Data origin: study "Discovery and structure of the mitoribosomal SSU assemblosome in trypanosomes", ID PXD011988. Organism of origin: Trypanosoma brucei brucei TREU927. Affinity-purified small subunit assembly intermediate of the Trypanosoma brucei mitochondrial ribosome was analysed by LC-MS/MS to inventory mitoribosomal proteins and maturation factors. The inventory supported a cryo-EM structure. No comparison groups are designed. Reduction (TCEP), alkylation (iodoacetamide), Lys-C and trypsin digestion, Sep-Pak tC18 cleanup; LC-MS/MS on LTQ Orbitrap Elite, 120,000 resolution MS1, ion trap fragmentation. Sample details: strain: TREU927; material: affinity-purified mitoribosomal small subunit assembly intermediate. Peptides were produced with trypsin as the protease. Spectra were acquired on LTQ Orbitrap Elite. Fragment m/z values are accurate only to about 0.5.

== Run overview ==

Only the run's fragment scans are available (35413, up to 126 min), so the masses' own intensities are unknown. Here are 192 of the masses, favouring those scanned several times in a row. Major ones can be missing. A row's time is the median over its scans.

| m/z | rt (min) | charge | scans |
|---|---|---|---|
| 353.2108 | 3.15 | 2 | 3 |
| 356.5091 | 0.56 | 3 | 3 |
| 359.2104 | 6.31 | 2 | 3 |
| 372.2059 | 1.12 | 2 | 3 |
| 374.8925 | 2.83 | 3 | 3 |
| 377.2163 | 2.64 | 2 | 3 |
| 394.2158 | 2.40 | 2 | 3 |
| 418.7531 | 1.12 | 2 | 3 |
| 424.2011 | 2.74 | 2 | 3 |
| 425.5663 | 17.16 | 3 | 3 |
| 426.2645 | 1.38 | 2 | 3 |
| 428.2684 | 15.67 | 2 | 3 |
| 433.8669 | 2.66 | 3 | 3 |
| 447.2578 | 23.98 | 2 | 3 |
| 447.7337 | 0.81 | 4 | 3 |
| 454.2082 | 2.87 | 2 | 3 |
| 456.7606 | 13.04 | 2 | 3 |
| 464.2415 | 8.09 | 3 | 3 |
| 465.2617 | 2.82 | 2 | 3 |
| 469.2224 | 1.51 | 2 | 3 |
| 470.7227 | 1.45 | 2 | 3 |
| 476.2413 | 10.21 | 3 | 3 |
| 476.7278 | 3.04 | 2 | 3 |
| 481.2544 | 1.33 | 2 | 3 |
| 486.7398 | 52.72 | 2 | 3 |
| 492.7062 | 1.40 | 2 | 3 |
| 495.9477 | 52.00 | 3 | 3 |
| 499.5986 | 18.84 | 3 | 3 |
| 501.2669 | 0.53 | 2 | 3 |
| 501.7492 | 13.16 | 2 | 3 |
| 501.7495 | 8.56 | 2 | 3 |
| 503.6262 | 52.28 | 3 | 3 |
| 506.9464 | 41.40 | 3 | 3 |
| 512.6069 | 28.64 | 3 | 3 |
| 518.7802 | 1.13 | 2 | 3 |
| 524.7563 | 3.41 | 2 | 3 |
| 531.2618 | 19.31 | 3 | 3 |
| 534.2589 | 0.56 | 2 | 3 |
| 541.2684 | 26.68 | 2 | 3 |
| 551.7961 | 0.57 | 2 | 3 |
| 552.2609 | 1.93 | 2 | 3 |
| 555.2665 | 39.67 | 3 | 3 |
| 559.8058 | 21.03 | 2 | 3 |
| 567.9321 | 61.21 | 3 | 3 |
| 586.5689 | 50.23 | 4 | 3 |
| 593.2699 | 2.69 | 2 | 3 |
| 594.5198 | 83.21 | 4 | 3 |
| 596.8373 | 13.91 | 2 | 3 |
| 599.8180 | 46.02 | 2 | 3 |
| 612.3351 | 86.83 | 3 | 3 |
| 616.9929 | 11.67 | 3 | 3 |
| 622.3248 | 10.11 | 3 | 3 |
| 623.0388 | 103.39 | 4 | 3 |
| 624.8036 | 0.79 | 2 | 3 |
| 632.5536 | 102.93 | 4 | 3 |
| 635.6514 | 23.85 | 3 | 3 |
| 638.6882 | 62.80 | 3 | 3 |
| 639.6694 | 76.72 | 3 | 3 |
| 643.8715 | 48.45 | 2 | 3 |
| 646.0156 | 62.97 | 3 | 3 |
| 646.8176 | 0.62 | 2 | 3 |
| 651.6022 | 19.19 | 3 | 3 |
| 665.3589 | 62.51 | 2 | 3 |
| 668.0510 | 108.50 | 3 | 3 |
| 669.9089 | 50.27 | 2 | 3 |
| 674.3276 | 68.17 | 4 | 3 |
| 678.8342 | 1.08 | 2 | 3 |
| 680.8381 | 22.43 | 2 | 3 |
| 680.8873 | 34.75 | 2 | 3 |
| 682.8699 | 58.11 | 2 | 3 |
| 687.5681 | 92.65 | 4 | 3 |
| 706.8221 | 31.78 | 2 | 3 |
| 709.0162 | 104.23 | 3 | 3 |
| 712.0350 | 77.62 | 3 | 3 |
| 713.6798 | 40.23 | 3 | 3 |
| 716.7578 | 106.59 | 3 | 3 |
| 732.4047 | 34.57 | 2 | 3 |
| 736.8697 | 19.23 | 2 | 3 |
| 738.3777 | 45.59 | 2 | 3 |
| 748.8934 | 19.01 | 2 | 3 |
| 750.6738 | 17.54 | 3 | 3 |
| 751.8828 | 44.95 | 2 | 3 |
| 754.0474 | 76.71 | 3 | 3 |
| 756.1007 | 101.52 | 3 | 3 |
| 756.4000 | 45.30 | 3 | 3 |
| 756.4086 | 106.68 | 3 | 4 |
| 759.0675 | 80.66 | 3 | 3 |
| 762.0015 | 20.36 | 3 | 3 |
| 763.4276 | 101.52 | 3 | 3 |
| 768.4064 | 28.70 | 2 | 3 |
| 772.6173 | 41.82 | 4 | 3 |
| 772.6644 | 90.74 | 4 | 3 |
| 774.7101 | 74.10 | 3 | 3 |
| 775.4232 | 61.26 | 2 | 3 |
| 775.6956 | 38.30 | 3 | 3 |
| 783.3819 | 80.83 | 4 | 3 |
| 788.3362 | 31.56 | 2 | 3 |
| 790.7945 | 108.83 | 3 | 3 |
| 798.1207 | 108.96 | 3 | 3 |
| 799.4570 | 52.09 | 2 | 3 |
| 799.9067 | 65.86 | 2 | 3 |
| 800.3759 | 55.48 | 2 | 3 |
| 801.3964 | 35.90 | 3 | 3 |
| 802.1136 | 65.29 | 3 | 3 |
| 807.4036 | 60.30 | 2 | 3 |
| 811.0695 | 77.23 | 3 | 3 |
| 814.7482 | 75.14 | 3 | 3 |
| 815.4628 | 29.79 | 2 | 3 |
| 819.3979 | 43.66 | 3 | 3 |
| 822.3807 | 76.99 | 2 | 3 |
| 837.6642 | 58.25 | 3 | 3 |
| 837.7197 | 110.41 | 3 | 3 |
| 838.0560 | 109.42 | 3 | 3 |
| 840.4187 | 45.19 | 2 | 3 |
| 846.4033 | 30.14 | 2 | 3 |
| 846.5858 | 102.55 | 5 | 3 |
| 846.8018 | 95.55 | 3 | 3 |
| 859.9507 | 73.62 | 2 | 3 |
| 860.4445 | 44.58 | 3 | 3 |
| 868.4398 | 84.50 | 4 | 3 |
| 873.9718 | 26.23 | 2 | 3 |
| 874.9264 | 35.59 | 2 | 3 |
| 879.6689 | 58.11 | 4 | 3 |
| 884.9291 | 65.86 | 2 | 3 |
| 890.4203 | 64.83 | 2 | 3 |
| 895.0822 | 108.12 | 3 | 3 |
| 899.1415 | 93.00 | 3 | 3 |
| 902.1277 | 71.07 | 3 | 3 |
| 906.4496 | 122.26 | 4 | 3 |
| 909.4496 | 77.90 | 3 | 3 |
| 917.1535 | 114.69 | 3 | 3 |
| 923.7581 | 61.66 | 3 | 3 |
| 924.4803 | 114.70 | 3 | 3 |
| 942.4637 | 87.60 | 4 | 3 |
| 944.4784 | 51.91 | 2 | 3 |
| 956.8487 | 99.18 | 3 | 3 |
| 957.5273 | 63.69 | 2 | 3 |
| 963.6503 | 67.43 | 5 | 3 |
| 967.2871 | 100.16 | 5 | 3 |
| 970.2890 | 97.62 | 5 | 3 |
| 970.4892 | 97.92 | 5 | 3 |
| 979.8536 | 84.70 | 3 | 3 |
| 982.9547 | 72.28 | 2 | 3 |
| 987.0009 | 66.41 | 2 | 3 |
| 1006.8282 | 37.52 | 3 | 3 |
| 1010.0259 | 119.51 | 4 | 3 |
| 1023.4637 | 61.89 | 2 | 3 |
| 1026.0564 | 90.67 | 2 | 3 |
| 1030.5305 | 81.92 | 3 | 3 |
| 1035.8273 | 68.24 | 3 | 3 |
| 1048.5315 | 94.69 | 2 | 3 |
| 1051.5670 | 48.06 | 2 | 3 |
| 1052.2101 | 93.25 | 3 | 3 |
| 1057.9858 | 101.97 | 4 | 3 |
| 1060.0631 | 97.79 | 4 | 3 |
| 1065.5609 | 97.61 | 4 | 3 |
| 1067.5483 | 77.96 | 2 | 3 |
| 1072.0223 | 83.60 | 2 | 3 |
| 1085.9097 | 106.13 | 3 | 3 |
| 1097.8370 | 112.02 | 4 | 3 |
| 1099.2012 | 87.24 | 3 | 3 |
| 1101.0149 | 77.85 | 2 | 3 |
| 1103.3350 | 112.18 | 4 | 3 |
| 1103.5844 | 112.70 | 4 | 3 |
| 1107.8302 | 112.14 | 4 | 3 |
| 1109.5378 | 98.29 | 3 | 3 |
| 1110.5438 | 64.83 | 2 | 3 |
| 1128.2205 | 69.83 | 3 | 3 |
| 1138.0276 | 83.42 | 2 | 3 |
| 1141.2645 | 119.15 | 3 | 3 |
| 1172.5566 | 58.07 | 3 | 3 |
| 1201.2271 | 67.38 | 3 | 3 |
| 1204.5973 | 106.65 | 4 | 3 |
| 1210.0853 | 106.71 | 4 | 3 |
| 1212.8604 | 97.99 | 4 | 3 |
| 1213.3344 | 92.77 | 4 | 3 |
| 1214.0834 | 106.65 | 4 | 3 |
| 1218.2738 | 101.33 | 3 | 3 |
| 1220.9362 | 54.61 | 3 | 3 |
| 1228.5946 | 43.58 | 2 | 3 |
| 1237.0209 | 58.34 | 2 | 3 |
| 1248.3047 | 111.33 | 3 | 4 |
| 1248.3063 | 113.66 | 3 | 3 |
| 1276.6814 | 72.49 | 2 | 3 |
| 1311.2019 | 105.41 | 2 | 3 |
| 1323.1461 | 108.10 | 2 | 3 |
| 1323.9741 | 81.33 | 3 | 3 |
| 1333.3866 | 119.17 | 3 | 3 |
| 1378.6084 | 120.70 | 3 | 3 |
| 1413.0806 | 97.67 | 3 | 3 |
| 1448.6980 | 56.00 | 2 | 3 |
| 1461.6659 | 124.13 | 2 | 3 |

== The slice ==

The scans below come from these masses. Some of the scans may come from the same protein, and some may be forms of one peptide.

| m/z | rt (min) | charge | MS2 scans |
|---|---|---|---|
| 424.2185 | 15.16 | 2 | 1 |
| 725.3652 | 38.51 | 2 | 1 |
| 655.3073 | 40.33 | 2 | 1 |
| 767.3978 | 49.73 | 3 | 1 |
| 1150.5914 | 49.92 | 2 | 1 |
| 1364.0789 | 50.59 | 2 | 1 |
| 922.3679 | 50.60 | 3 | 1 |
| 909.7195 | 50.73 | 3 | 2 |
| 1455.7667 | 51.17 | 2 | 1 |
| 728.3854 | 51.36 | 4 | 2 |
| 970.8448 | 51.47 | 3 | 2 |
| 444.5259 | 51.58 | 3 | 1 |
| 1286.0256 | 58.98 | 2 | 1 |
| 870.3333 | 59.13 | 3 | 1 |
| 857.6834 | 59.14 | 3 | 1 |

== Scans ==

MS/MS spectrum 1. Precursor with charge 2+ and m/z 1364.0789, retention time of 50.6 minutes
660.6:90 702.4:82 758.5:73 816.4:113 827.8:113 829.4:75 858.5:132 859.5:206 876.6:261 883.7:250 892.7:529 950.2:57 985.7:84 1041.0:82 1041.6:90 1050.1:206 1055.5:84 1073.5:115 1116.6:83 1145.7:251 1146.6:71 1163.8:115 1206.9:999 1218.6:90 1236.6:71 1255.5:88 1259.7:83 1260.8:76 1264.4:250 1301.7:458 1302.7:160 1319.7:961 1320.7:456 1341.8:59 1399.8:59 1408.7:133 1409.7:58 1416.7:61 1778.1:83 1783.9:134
Peptide: AEDALEEADEYGDWGAEPGFEDRR, 90%
Protein: RESC1/2 CYTH-like domain-containing protein (28H13.250, Q586X1)
Peaks accounted for:
y(7): 876.6
y(11): 1319.7
y(14)^2+: 827.8
y(15): 1783.9
y(15)^2+: 892.7
y(16)^2+: 950.2
y(17)^2+: 985.7
y(18)^2+: 1050.1
y(21)^2+: 1206.9
y(22)^2+: 1264.4
b(7): 758.5
b(8): 829.4
b(10): 1073.5
b(11): 1236.6
b(13): 1408.7
y(7)-H2O: 858.5
y(7)-NH3: 859.5
y(10)-NH3: 1116.6
y(11)-H2O: 1301.7
y(12)-H2O: 1416.7
y(15)-H2O^2+: 883.7
b(10)-H2O: 1055.5
b(11)-H2O: 1218.6
y(11)-H2O isotope: 1302.7
y(11) isotope: 1320.7
b(13) isotope: 1409.7

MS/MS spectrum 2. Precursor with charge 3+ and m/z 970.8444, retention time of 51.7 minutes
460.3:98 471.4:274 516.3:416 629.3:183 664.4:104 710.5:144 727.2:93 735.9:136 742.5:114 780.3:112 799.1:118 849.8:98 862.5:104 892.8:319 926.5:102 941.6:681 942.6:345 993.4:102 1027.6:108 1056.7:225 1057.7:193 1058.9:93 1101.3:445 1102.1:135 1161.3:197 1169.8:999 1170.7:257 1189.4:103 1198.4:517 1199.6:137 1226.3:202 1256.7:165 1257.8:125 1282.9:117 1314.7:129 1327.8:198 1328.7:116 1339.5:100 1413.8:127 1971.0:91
Peptide: AFQLLHSETATDVGIASIDPSKLPGQSK, 99%
Protein: RESC1/2 CYTH-like domain-containing protein (28H13.250, Q586X1)
Peaks accounted for:
y(5): 516.3
y(6): 629.3
y(9): 941.6
y(9)^2+: 471.4
y(10): 1056.7
y(12): 1256.7
y(13): 1327.8
y(13)^2+: 664.4
y(16)^2+: 799.1
y(20)^2+: 993.4
y(22)^2+: 1101.3
y(24)^2+: 1226.3
y(25)^2+: 1282.9
b(4): 460.3
b(6): 710.5
b(8): 926.5
b(9): 1027.6
b(12): 1314.7
b(13): 1413.8
b(14)^2+: 735.9
b(23)^2+: 1198.4
b(26)^2+: 1339.5
b(17)-H2O^2+: 862.5
b(23)-H2O^2+: 1189.4
y(23)^3+ or b(7)-NH3: 780.3
y(23)^2+ or y(11): 1169.8
y(12) isotope: 1257.8
y(13) isotope: 1328.7

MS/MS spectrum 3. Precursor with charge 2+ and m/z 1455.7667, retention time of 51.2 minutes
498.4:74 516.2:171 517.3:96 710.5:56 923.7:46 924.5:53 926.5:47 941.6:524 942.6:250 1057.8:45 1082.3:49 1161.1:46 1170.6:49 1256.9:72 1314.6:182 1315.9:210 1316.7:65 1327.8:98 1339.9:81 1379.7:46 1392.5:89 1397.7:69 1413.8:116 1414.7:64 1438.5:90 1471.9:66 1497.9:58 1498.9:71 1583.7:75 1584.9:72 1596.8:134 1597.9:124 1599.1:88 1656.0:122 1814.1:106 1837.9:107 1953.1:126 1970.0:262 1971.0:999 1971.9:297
Same neutral mass as scan 2, in a different charge state. Shared peaks include that scan's b(6), b(8), b(12), b(13), y(5), y(9), y(12) and y(13).
Peptide: AFQLLHSETATDVGIASIDPSKLPGQSK, 90%
Protein: RESC1/2 CYTH-like domain-containing protein (28H13.250, Q586X1)
Peaks accounted for:
y(5): 516.2
y(9): 941.6
y(12): 1256.9
y(13): 1327.8
y(15): 1497.9
y(16): 1596.8
y(21)^2+: 1057.8
b(6): 710.5
b(8): 926.5
b(12): 1314.6
b(13): 1413.8
b(15): 1583.7
b(19): 1970.0
y(5)-H2O: 498.4
y(9)-H2O: 923.7
y(9)-NH3: 924.5
b(18)-NH3: 1837.9
b(19)-NH3: 1953.1
y(9) isotope: 942.6
b(13) isotope: 1414.7
y(16) isotope: 1597.9

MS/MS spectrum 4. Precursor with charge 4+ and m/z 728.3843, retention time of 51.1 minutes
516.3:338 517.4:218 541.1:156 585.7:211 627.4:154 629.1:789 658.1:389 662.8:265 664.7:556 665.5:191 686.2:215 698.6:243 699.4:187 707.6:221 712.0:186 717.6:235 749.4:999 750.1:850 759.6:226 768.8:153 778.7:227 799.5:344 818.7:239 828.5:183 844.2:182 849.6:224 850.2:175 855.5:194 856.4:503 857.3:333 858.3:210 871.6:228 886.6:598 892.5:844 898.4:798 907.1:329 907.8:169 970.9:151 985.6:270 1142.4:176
Peptide: AFQLLHSETATDVGIASIDPSKLPGQSK, 99%
Protein: RESC1/2 CYTH-like domain-containing protein (28H13.250, Q586X1)
Peaks accounted for:
y(5): 516.3
y(15)^2+: 749.4
y(17)^2+: 856.4
y(18)^2+: 907.1
b(12)^2+: 658.1
b(13)^2+: 707.6
b(17)^2+: 871.6
b(19)^2+: 985.6

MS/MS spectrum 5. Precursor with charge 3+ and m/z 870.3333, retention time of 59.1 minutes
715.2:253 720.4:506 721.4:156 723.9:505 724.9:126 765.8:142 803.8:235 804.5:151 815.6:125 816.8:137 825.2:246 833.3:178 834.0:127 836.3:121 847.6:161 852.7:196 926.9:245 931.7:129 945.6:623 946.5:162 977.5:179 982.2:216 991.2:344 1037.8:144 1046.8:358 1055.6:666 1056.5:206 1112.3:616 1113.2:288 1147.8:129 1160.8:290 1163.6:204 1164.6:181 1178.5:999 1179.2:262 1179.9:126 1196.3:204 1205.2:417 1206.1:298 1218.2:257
Peptide: AEDALEEADEYGDWGAEPGFEDR with a calcium ion in place of two protons (+37.947 Da); the site is not settled, 40%
Protein: RESC1/2 CYTH-like domain-containing protein (28H13.250, Q586X1), if the peptide is right
Peaks accounted for:
y(6): 720.4
y(9): 977.5
y(10): 1163.6
y(14)^2+: 833.3
y(17)^2+: 991.2
y(18)^2+: 1055.6
y(19)^2+: 1112.3
y(20)^2+: 1147.8
y(21)^2+: 1205.2
b(13)^2+: 723.9
b(14)^2+: 816.8
b(17)^2+: 945.6
b(21)^2+: 1160.8
b(22)^2+: 1218.2
y(6) isotope: 721.4
y(10) isotope: 1164.6

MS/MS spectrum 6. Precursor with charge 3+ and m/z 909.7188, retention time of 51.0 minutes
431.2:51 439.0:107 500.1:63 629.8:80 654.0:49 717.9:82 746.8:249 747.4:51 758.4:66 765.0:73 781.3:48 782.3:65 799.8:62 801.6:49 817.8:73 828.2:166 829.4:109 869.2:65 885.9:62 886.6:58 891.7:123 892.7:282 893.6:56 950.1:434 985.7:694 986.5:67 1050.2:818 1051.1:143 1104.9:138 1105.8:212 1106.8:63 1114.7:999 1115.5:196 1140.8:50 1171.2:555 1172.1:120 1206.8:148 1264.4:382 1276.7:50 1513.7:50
The same neutral mass as scan 1, at another charge and at about the same time. Shared peaks include scan 1's b(7), y(14)^2+, y(15)^2+, y(16)^2+, y(17)^2+, y(18)^2+, y(21)^2+ and y(22)^2+.
Peptide: AEDALEEADEYGDWGAEPGFEDRR, 99%
Protein: RESC1/2 CYTH-like domain-containing protein (28H13.250, Q586X1)
Peaks accounted for:
y(7)^2+: 439.0
y(12)^2+: 717.9
y(13)^2+: 746.8
y(14)^2+: 828.2
y(15)^2+: 892.7
y(16)^2+: 950.1
y(17)^2+: 985.7
y(18)^2+: 1050.2
y(19)^2+: 1114.7
y(20)^2+: 1171.2
y(20)^3+: 781.3
y(21)^2+: 1206.8
y(22)^2+: 1264.4
b(5): 500.1
b(7): 758.4
y(19)-H2O^2+ or y(19)-NH3^2+: 1105.8

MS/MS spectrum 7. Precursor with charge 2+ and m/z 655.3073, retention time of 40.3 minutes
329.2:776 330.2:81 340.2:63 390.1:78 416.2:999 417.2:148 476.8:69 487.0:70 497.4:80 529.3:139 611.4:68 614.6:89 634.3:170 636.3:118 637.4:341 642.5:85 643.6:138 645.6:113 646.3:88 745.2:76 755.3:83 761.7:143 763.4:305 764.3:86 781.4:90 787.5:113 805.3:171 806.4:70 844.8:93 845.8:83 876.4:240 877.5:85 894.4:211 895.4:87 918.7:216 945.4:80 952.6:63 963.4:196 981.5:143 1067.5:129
Peptide: ELDFM(ox)ELSPGR, 99%
Protein: RESC1/2 CYTH-like domain-containing protein (28H13.250, Q586X1)
Peaks accounted for:
y(3): 329.2
y(4): 416.2
y(5): 529.3
y(7): 805.3
y(8): 952.6
y(8)^2+: 476.8
y(9): 1067.5
b(6): 781.4
b(7): 894.4
b(8): 981.5
b(3)-H2O: 340.2
b(5)-H2O: 634.3
b(6)-H2O: 763.4
b(7)-H2O: 876.4
b(8)-H2O: 963.4
parent-H2O^2+: 646.3
y(4) isotope: 417.2
b(6)-H2O isotope: 764.3
y(7) isotope: 806.4
b(7)-H2O isotope: 877.5
b(7) isotope: 895.4

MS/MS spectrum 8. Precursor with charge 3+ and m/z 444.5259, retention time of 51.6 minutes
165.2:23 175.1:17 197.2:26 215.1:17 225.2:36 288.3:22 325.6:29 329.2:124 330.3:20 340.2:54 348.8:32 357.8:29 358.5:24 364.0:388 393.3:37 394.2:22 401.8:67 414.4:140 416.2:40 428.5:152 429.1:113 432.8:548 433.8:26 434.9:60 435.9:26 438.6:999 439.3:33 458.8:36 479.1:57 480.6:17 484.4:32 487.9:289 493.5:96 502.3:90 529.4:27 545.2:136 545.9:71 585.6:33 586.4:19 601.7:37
Against scan 7, this peptide measures about 21.96 Da heavier. Recurring here: that scan's y(3), y(4) and y(5). Moved by the same mass, divided by the ion's charge: scan 7's y(8)^2+ to 487.9.
Peptide: ELDFMELSPGR and a calcium ion in place of two protons (+37.947 Da), position not fixed by the fragments, 90%
Protein: RESC1/2 CYTH-like domain-containing protein (28H13.250, Q586X1)
Peaks accounted for:
y(1): 175.1
y(3): 329.2
y(4): 416.2
y(5): 529.4
y(6)^2+: 348.8
y(7)^2+: 414.4
y(8)^2+: 487.9
y(9)^2+: 545.2
b(8)^2+: 502.3
b(2)-H2O: 225.2
b(8)-H2O^2+: 493.5
parent-H2O^3+: 438.6

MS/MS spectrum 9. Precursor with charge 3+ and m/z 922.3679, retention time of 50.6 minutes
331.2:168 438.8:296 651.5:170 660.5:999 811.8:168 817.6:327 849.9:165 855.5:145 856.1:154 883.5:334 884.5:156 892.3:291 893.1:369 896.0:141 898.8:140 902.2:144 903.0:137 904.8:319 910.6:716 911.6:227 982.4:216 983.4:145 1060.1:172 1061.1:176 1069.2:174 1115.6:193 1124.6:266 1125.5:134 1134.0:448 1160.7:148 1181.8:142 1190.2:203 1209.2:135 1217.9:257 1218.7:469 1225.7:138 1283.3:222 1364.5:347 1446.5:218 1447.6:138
Peptide: AEDALEEADEYGDWGAEPGFEDRR plus a calcium ion in place of two protons (+37.947 Da), site not determined, 40%
Protein: RESC1/2 CYTH-like domain-containing protein (28H13.250, Q586X1), if the peptide is right
Peaks accounted for:
y(2): 331.2
y(7)^2+: 438.8
y(11)^2+: 660.5
y(15)^2+: 892.3
y(18)^2+: 1069.2
y(20)^2+: 1190.2
y(21)^2+: 1225.7
y(22)^2+: 1283.3
y(23)^3+: 898.8
b(9): 982.4
b(13): 1446.5
b(21)^2+: 1160.7
b(22)^2+: 1217.9
y(10)-H2O: 1115.6
y(15)-H2O^2+: 883.5
y(18)-H2O^2+: 1060.1
y(19)-H2O^2+: 1124.6
b(22)-H2O^2+: 1209.2
b(9) isotope: 983.4
b(13) isotope: 1447.6

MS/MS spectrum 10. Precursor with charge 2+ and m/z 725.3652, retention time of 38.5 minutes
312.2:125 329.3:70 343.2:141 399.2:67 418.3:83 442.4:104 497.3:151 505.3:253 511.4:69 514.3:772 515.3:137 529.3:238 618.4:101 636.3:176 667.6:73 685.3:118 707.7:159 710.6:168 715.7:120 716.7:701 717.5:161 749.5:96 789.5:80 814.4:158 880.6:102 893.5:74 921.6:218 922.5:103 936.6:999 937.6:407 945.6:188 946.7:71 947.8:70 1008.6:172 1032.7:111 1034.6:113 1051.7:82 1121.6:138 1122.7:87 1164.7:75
Against scan 7, the neutral mass is about 140.12 Da heavier. Recurring here: that scan's y(3) and y(5). Shifted by that mass: scan 7's b(6) to 921.6 (b(7) here), b(7) to 1034.6 (b(8) here), b(8) to 1121.6 (b(9) here).
Peptide: RELDFMELSPGR, 90%
Protein: RESC1/2 CYTH-like domain-containing protein (28H13.250, Q586X1)
Peaks accounted for:
y(3): 329.3
y(5): 529.3
y(7): 789.5
y(8): 936.6
y(9): 1051.7
y(10): 1164.7
b(4): 514.3
b(7): 921.6
b(8): 1034.6
b(9): 1121.6
y(3)-NH3: 312.2
y(5)-H2O: 511.4
b(4)-NH3: 497.3
a(7): 893.5
parent-H2O^2+: 716.7
b(4) isotope: 515.3
b(7) isotope: 922.5
y(8) isotope: 937.6
b(9) isotope: 1122.7

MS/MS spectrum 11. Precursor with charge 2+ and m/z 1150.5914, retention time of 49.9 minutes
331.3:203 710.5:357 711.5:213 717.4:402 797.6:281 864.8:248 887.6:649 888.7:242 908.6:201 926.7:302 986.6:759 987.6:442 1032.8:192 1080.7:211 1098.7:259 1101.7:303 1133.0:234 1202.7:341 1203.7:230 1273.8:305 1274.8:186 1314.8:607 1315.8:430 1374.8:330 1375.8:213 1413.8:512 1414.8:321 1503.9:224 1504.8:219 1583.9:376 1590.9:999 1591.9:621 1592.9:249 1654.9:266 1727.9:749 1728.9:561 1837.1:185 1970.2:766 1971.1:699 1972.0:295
Relative to scan 2, this peptide measures about 610.34 Da lighter. Shared peaks include that scan's b(6), b(8), b(12) and b(13). Moved by the same mass: that scan's y(9) to 331.3 (y(3) here), y(13) to 717.4 (y(7) here).
Peptide: AFQLLHSETATDVGIASIDPSK, 99%
Protein: RESC1/2 CYTH-like domain-containing protein (28H13.250, Q586X1)
Peaks accounted for:
y(3): 331.3
y(7): 717.4
y(9): 887.6
y(10): 986.6
y(11): 1101.7
y(12): 1202.7
y(13): 1273.8
y(14): 1374.8
y(15): 1503.9
y(16): 1590.9
y(17): 1727.9
y(17)^2+: 864.8
b(6): 710.5
b(7): 797.6
b(8): 926.7
b(10): 1098.7
b(12): 1314.8
b(13): 1413.8
b(15): 1583.9
b(16): 1654.9
b(19): 1970.2
y(20)-H2O^2+: 1032.8
b(8)-H2O: 908.6
b(10)-H2O: 1080.7
b(18)-H2O: 1837.1
b(6) isotope: 711.5
y(9) isotope: 888.7
y(10) isotope: 987.6
y(12) isotope: 1203.7
y(13) isotope: 1274.8
b(12) isotope: 1315.8
y(14) isotope: 1375.8
b(13) isotope: 1414.8
y(15) isotope: 1504.8
y(16) isotope: 1591.9
y(17) isotope: 1728.9
b(19) isotope: 1971.1

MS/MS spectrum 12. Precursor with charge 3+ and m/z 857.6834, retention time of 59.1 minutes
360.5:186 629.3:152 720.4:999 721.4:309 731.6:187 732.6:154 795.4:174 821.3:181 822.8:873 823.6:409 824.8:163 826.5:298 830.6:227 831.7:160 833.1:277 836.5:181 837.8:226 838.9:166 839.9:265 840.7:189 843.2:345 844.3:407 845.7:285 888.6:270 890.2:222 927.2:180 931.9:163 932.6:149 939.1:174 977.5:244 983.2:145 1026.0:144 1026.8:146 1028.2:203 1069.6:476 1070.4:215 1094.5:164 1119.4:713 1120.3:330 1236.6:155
Peptide: AEDALEEADEYGDWGAEPGFEDR, 60%
Protein: RESC1/2 CYTH-like domain-containing protein (28H13.250, Q586X1), if the peptide is right
Peaks accounted for:
y(6): 720.4
y(9): 977.5
b(6): 629.3
b(11): 1236.6
b(15)^2+: 826.5
y(6) isotope: 721.4

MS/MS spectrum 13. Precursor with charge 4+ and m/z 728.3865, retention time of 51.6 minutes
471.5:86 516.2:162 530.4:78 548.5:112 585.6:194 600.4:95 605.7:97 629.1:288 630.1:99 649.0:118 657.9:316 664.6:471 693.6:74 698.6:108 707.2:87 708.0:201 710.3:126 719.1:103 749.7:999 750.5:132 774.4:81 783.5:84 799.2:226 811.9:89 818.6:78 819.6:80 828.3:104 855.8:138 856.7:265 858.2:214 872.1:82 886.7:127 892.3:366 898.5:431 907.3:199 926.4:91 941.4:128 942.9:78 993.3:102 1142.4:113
The same neutral mass as scan 3, at another charge and at about the same time. Recurring here: that scan's b(6), b(8), y(5) and y(9).
Peptide: AFQLLHSETATDVGIASIDPSKLPGQSK, 99%
Protein: RESC1/2 CYTH-like domain-containing protein (28H13.250, Q586X1)
Peaks accounted for:
y(5): 516.2
y(9): 941.4
y(9)^2+: 471.5
y(13)^2+: 664.6
y(15)^2+: 749.7
y(17)^2+: 856.7
y(18)^2+: 907.3
y(19)^2+: 942.9
y(20)^2+: 993.3
b(6): 710.3
b(8): 926.4
b(11)^2+: 600.4
b(12)^2+: 657.9
b(13)^2+: 707.2
b(16)^2+: 828.3
b(15)-H2O^2+: 783.5
y(16)^2+ or b(23)^3+: 799.2

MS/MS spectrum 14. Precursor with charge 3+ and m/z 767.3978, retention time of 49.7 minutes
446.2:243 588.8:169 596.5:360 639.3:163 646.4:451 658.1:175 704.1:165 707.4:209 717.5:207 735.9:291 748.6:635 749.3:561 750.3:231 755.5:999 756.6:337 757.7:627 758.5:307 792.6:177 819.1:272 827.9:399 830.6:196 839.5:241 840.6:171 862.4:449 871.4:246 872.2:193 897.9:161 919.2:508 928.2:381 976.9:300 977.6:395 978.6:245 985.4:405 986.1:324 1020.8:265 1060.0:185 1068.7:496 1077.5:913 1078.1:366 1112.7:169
Relative to scan 4, the neutral mass is about 610.34 Da lighter. Shared peaks include that scan's b(12)^2+, b(13)^2+, b(17)^2+ and b(19)^2+.
Peptide: AFQLLHSETATDVGIASIDPSK, 90%
Protein: RESC1/2 CYTH-like domain-containing protein (28H13.250, Q586X1)
Peaks accounted for:
y(4): 446.2
y(6): 646.4
y(7): 717.5
y(8): 830.6
y(19)^2+: 977.6
b(12)^2+: 658.1
b(13)^2+: 707.4
b(14)^2+: 735.9
b(15)^2+: 792.6
b(16)^2+: 827.9
b(17)^2+: 871.4
b(18)^2+: 928.2
b(19)^2+: 985.4
b(21)^2+: 1077.5
b(16)-H2O^2+: 819.1

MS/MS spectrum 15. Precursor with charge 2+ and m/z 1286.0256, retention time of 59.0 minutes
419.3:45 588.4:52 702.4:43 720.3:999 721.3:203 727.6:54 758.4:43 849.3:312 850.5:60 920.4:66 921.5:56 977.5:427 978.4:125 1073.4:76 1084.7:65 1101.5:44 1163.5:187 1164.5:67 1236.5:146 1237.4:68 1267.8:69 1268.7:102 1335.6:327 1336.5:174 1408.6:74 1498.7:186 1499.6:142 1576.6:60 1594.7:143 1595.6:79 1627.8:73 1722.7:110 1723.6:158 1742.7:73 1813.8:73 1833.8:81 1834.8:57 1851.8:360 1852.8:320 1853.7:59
Relative to scan 1, the neutral mass is about 156.11 Da lighter. The peaks in common include that scan's b(7), b(10), b(11) and b(13). Shifted by that mass: scan 1's y(7) to 720.3 (y(6) here), y(11) to 1163.5 (y(10) here), y(15) to 1627.8 (y(14) here).
Peptide: AEDALEEADEYGDWGAEPGFEDR, 99%
Protein: RESC1/2 CYTH-like domain-containing protein (28H13.250, Q586X1)
Peaks accounted for:
y(3): 419.3
y(6): 720.3
y(7): 849.3
y(8): 920.4
y(9): 977.5
y(10): 1163.5
y(12): 1335.6
y(13): 1498.7
y(14): 1627.8
y(15): 1742.7
y(16): 1813.8
b(7): 758.4
b(10): 1073.4
b(11): 1236.5
b(13): 1408.6
b(14): 1594.7
b(16): 1722.7
b(17): 1851.8
y(6)-H2O: 702.4
b(14)-H2O: 1576.6
b(17)-H2O: 1833.8
y(6) isotope: 721.3
y(7) isotope: 850.5
y(9) isotope: 978.4
y(10) isotope: 1164.5
b(11) isotope: 1237.4
y(12) isotope: 1336.5
y(13) isotope: 1499.6
b(14) isotope: 1595.6
b(17)-H2O isotope: 1834.8
b(17) isotope: 1852.8

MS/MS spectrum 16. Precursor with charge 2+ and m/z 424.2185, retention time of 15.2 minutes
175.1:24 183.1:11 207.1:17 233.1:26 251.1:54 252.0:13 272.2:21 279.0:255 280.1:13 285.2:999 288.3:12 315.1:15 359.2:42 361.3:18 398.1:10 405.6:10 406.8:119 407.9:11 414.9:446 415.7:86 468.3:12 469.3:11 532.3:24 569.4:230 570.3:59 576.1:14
Peptide: YDPLSPR, 99%
Protein: RESC1/2 CYTH-like domain-containing protein (28H13.250, Q586X1)
Peaks accounted for:
y(1): 175.1
y(2): 272.2
y(3): 359.2
y(5): 569.4
y(5)^2+: 285.2
b(2): 279.0
a(2): 251.1
parent-H2O^2+: 414.9
y(5) isotope: 570.3

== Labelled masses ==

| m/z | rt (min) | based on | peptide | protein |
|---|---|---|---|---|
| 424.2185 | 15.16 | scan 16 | YDPLSPR | 28H13.250 |
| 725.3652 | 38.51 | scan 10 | RELDFMELSPGR | 28H13.250 |
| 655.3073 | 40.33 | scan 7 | ELDFM(ox)ELSPGR | 28H13.250 |
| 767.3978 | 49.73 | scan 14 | AFQLLHSETATDVGIASIDPSK | 28H13.250 |
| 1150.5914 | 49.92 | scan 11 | AFQLLHSETATDVGIASIDPSK | 28H13.250 |
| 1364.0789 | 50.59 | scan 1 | AEDALEEADEYGDWGAEPGFEDRR | 28H13.250 |
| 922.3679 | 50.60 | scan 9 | AEDALEEADEYGDWGAEPGFEDRR plus a calcium ion in place of two protons (+37.947 Da), site not determined (only a guess) | 28H13.250, if the peptide is right |
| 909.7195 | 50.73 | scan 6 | AEDALEEADEYGDWGAEPGFEDRR | 28H13.250 |
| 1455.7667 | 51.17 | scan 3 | AFQLLHSETATDVGIASIDPSKLPGQSK | 28H13.250 |
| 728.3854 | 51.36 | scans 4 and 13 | AFQLLHSETATDVGIASIDPSKLPGQSK | 28H13.250 |
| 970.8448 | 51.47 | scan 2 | AFQLLHSETATDVGIASIDPSKLPGQSK | 28H13.250 |
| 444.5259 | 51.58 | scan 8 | ELDFMELSPGR with a calcium ion in place of two protons (+37.947 Da); the site is not settled | 28H13.250 |
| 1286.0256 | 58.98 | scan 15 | AEDALEEADEYGDWGAEPGFEDR | 28H13.250 |
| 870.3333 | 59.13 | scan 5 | AEDALEEADEYGDWGAEPGFEDR and a calcium ion in place of two protons (+37.947 Da), position not fixed by the fragments (only a guess) | 28H13.250, if the peptide is right |
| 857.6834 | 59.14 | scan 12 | AEDALEEADEYGDWGAEPGFEDR (uncertain) | 28H13.250, if the peptide is right |

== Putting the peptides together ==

- Scans 1, 2, 3, 4, 6, 7, 8, 10, 11, 13, 14, 15 and 16: 7 peptides of RESC1/2 CYTH-like domain-containing protein (28H13.250, Q586X1). These scans cover residues 128-162 and 167-201 of its 492 residues. Scans 5, 9 and 12 may belong here too.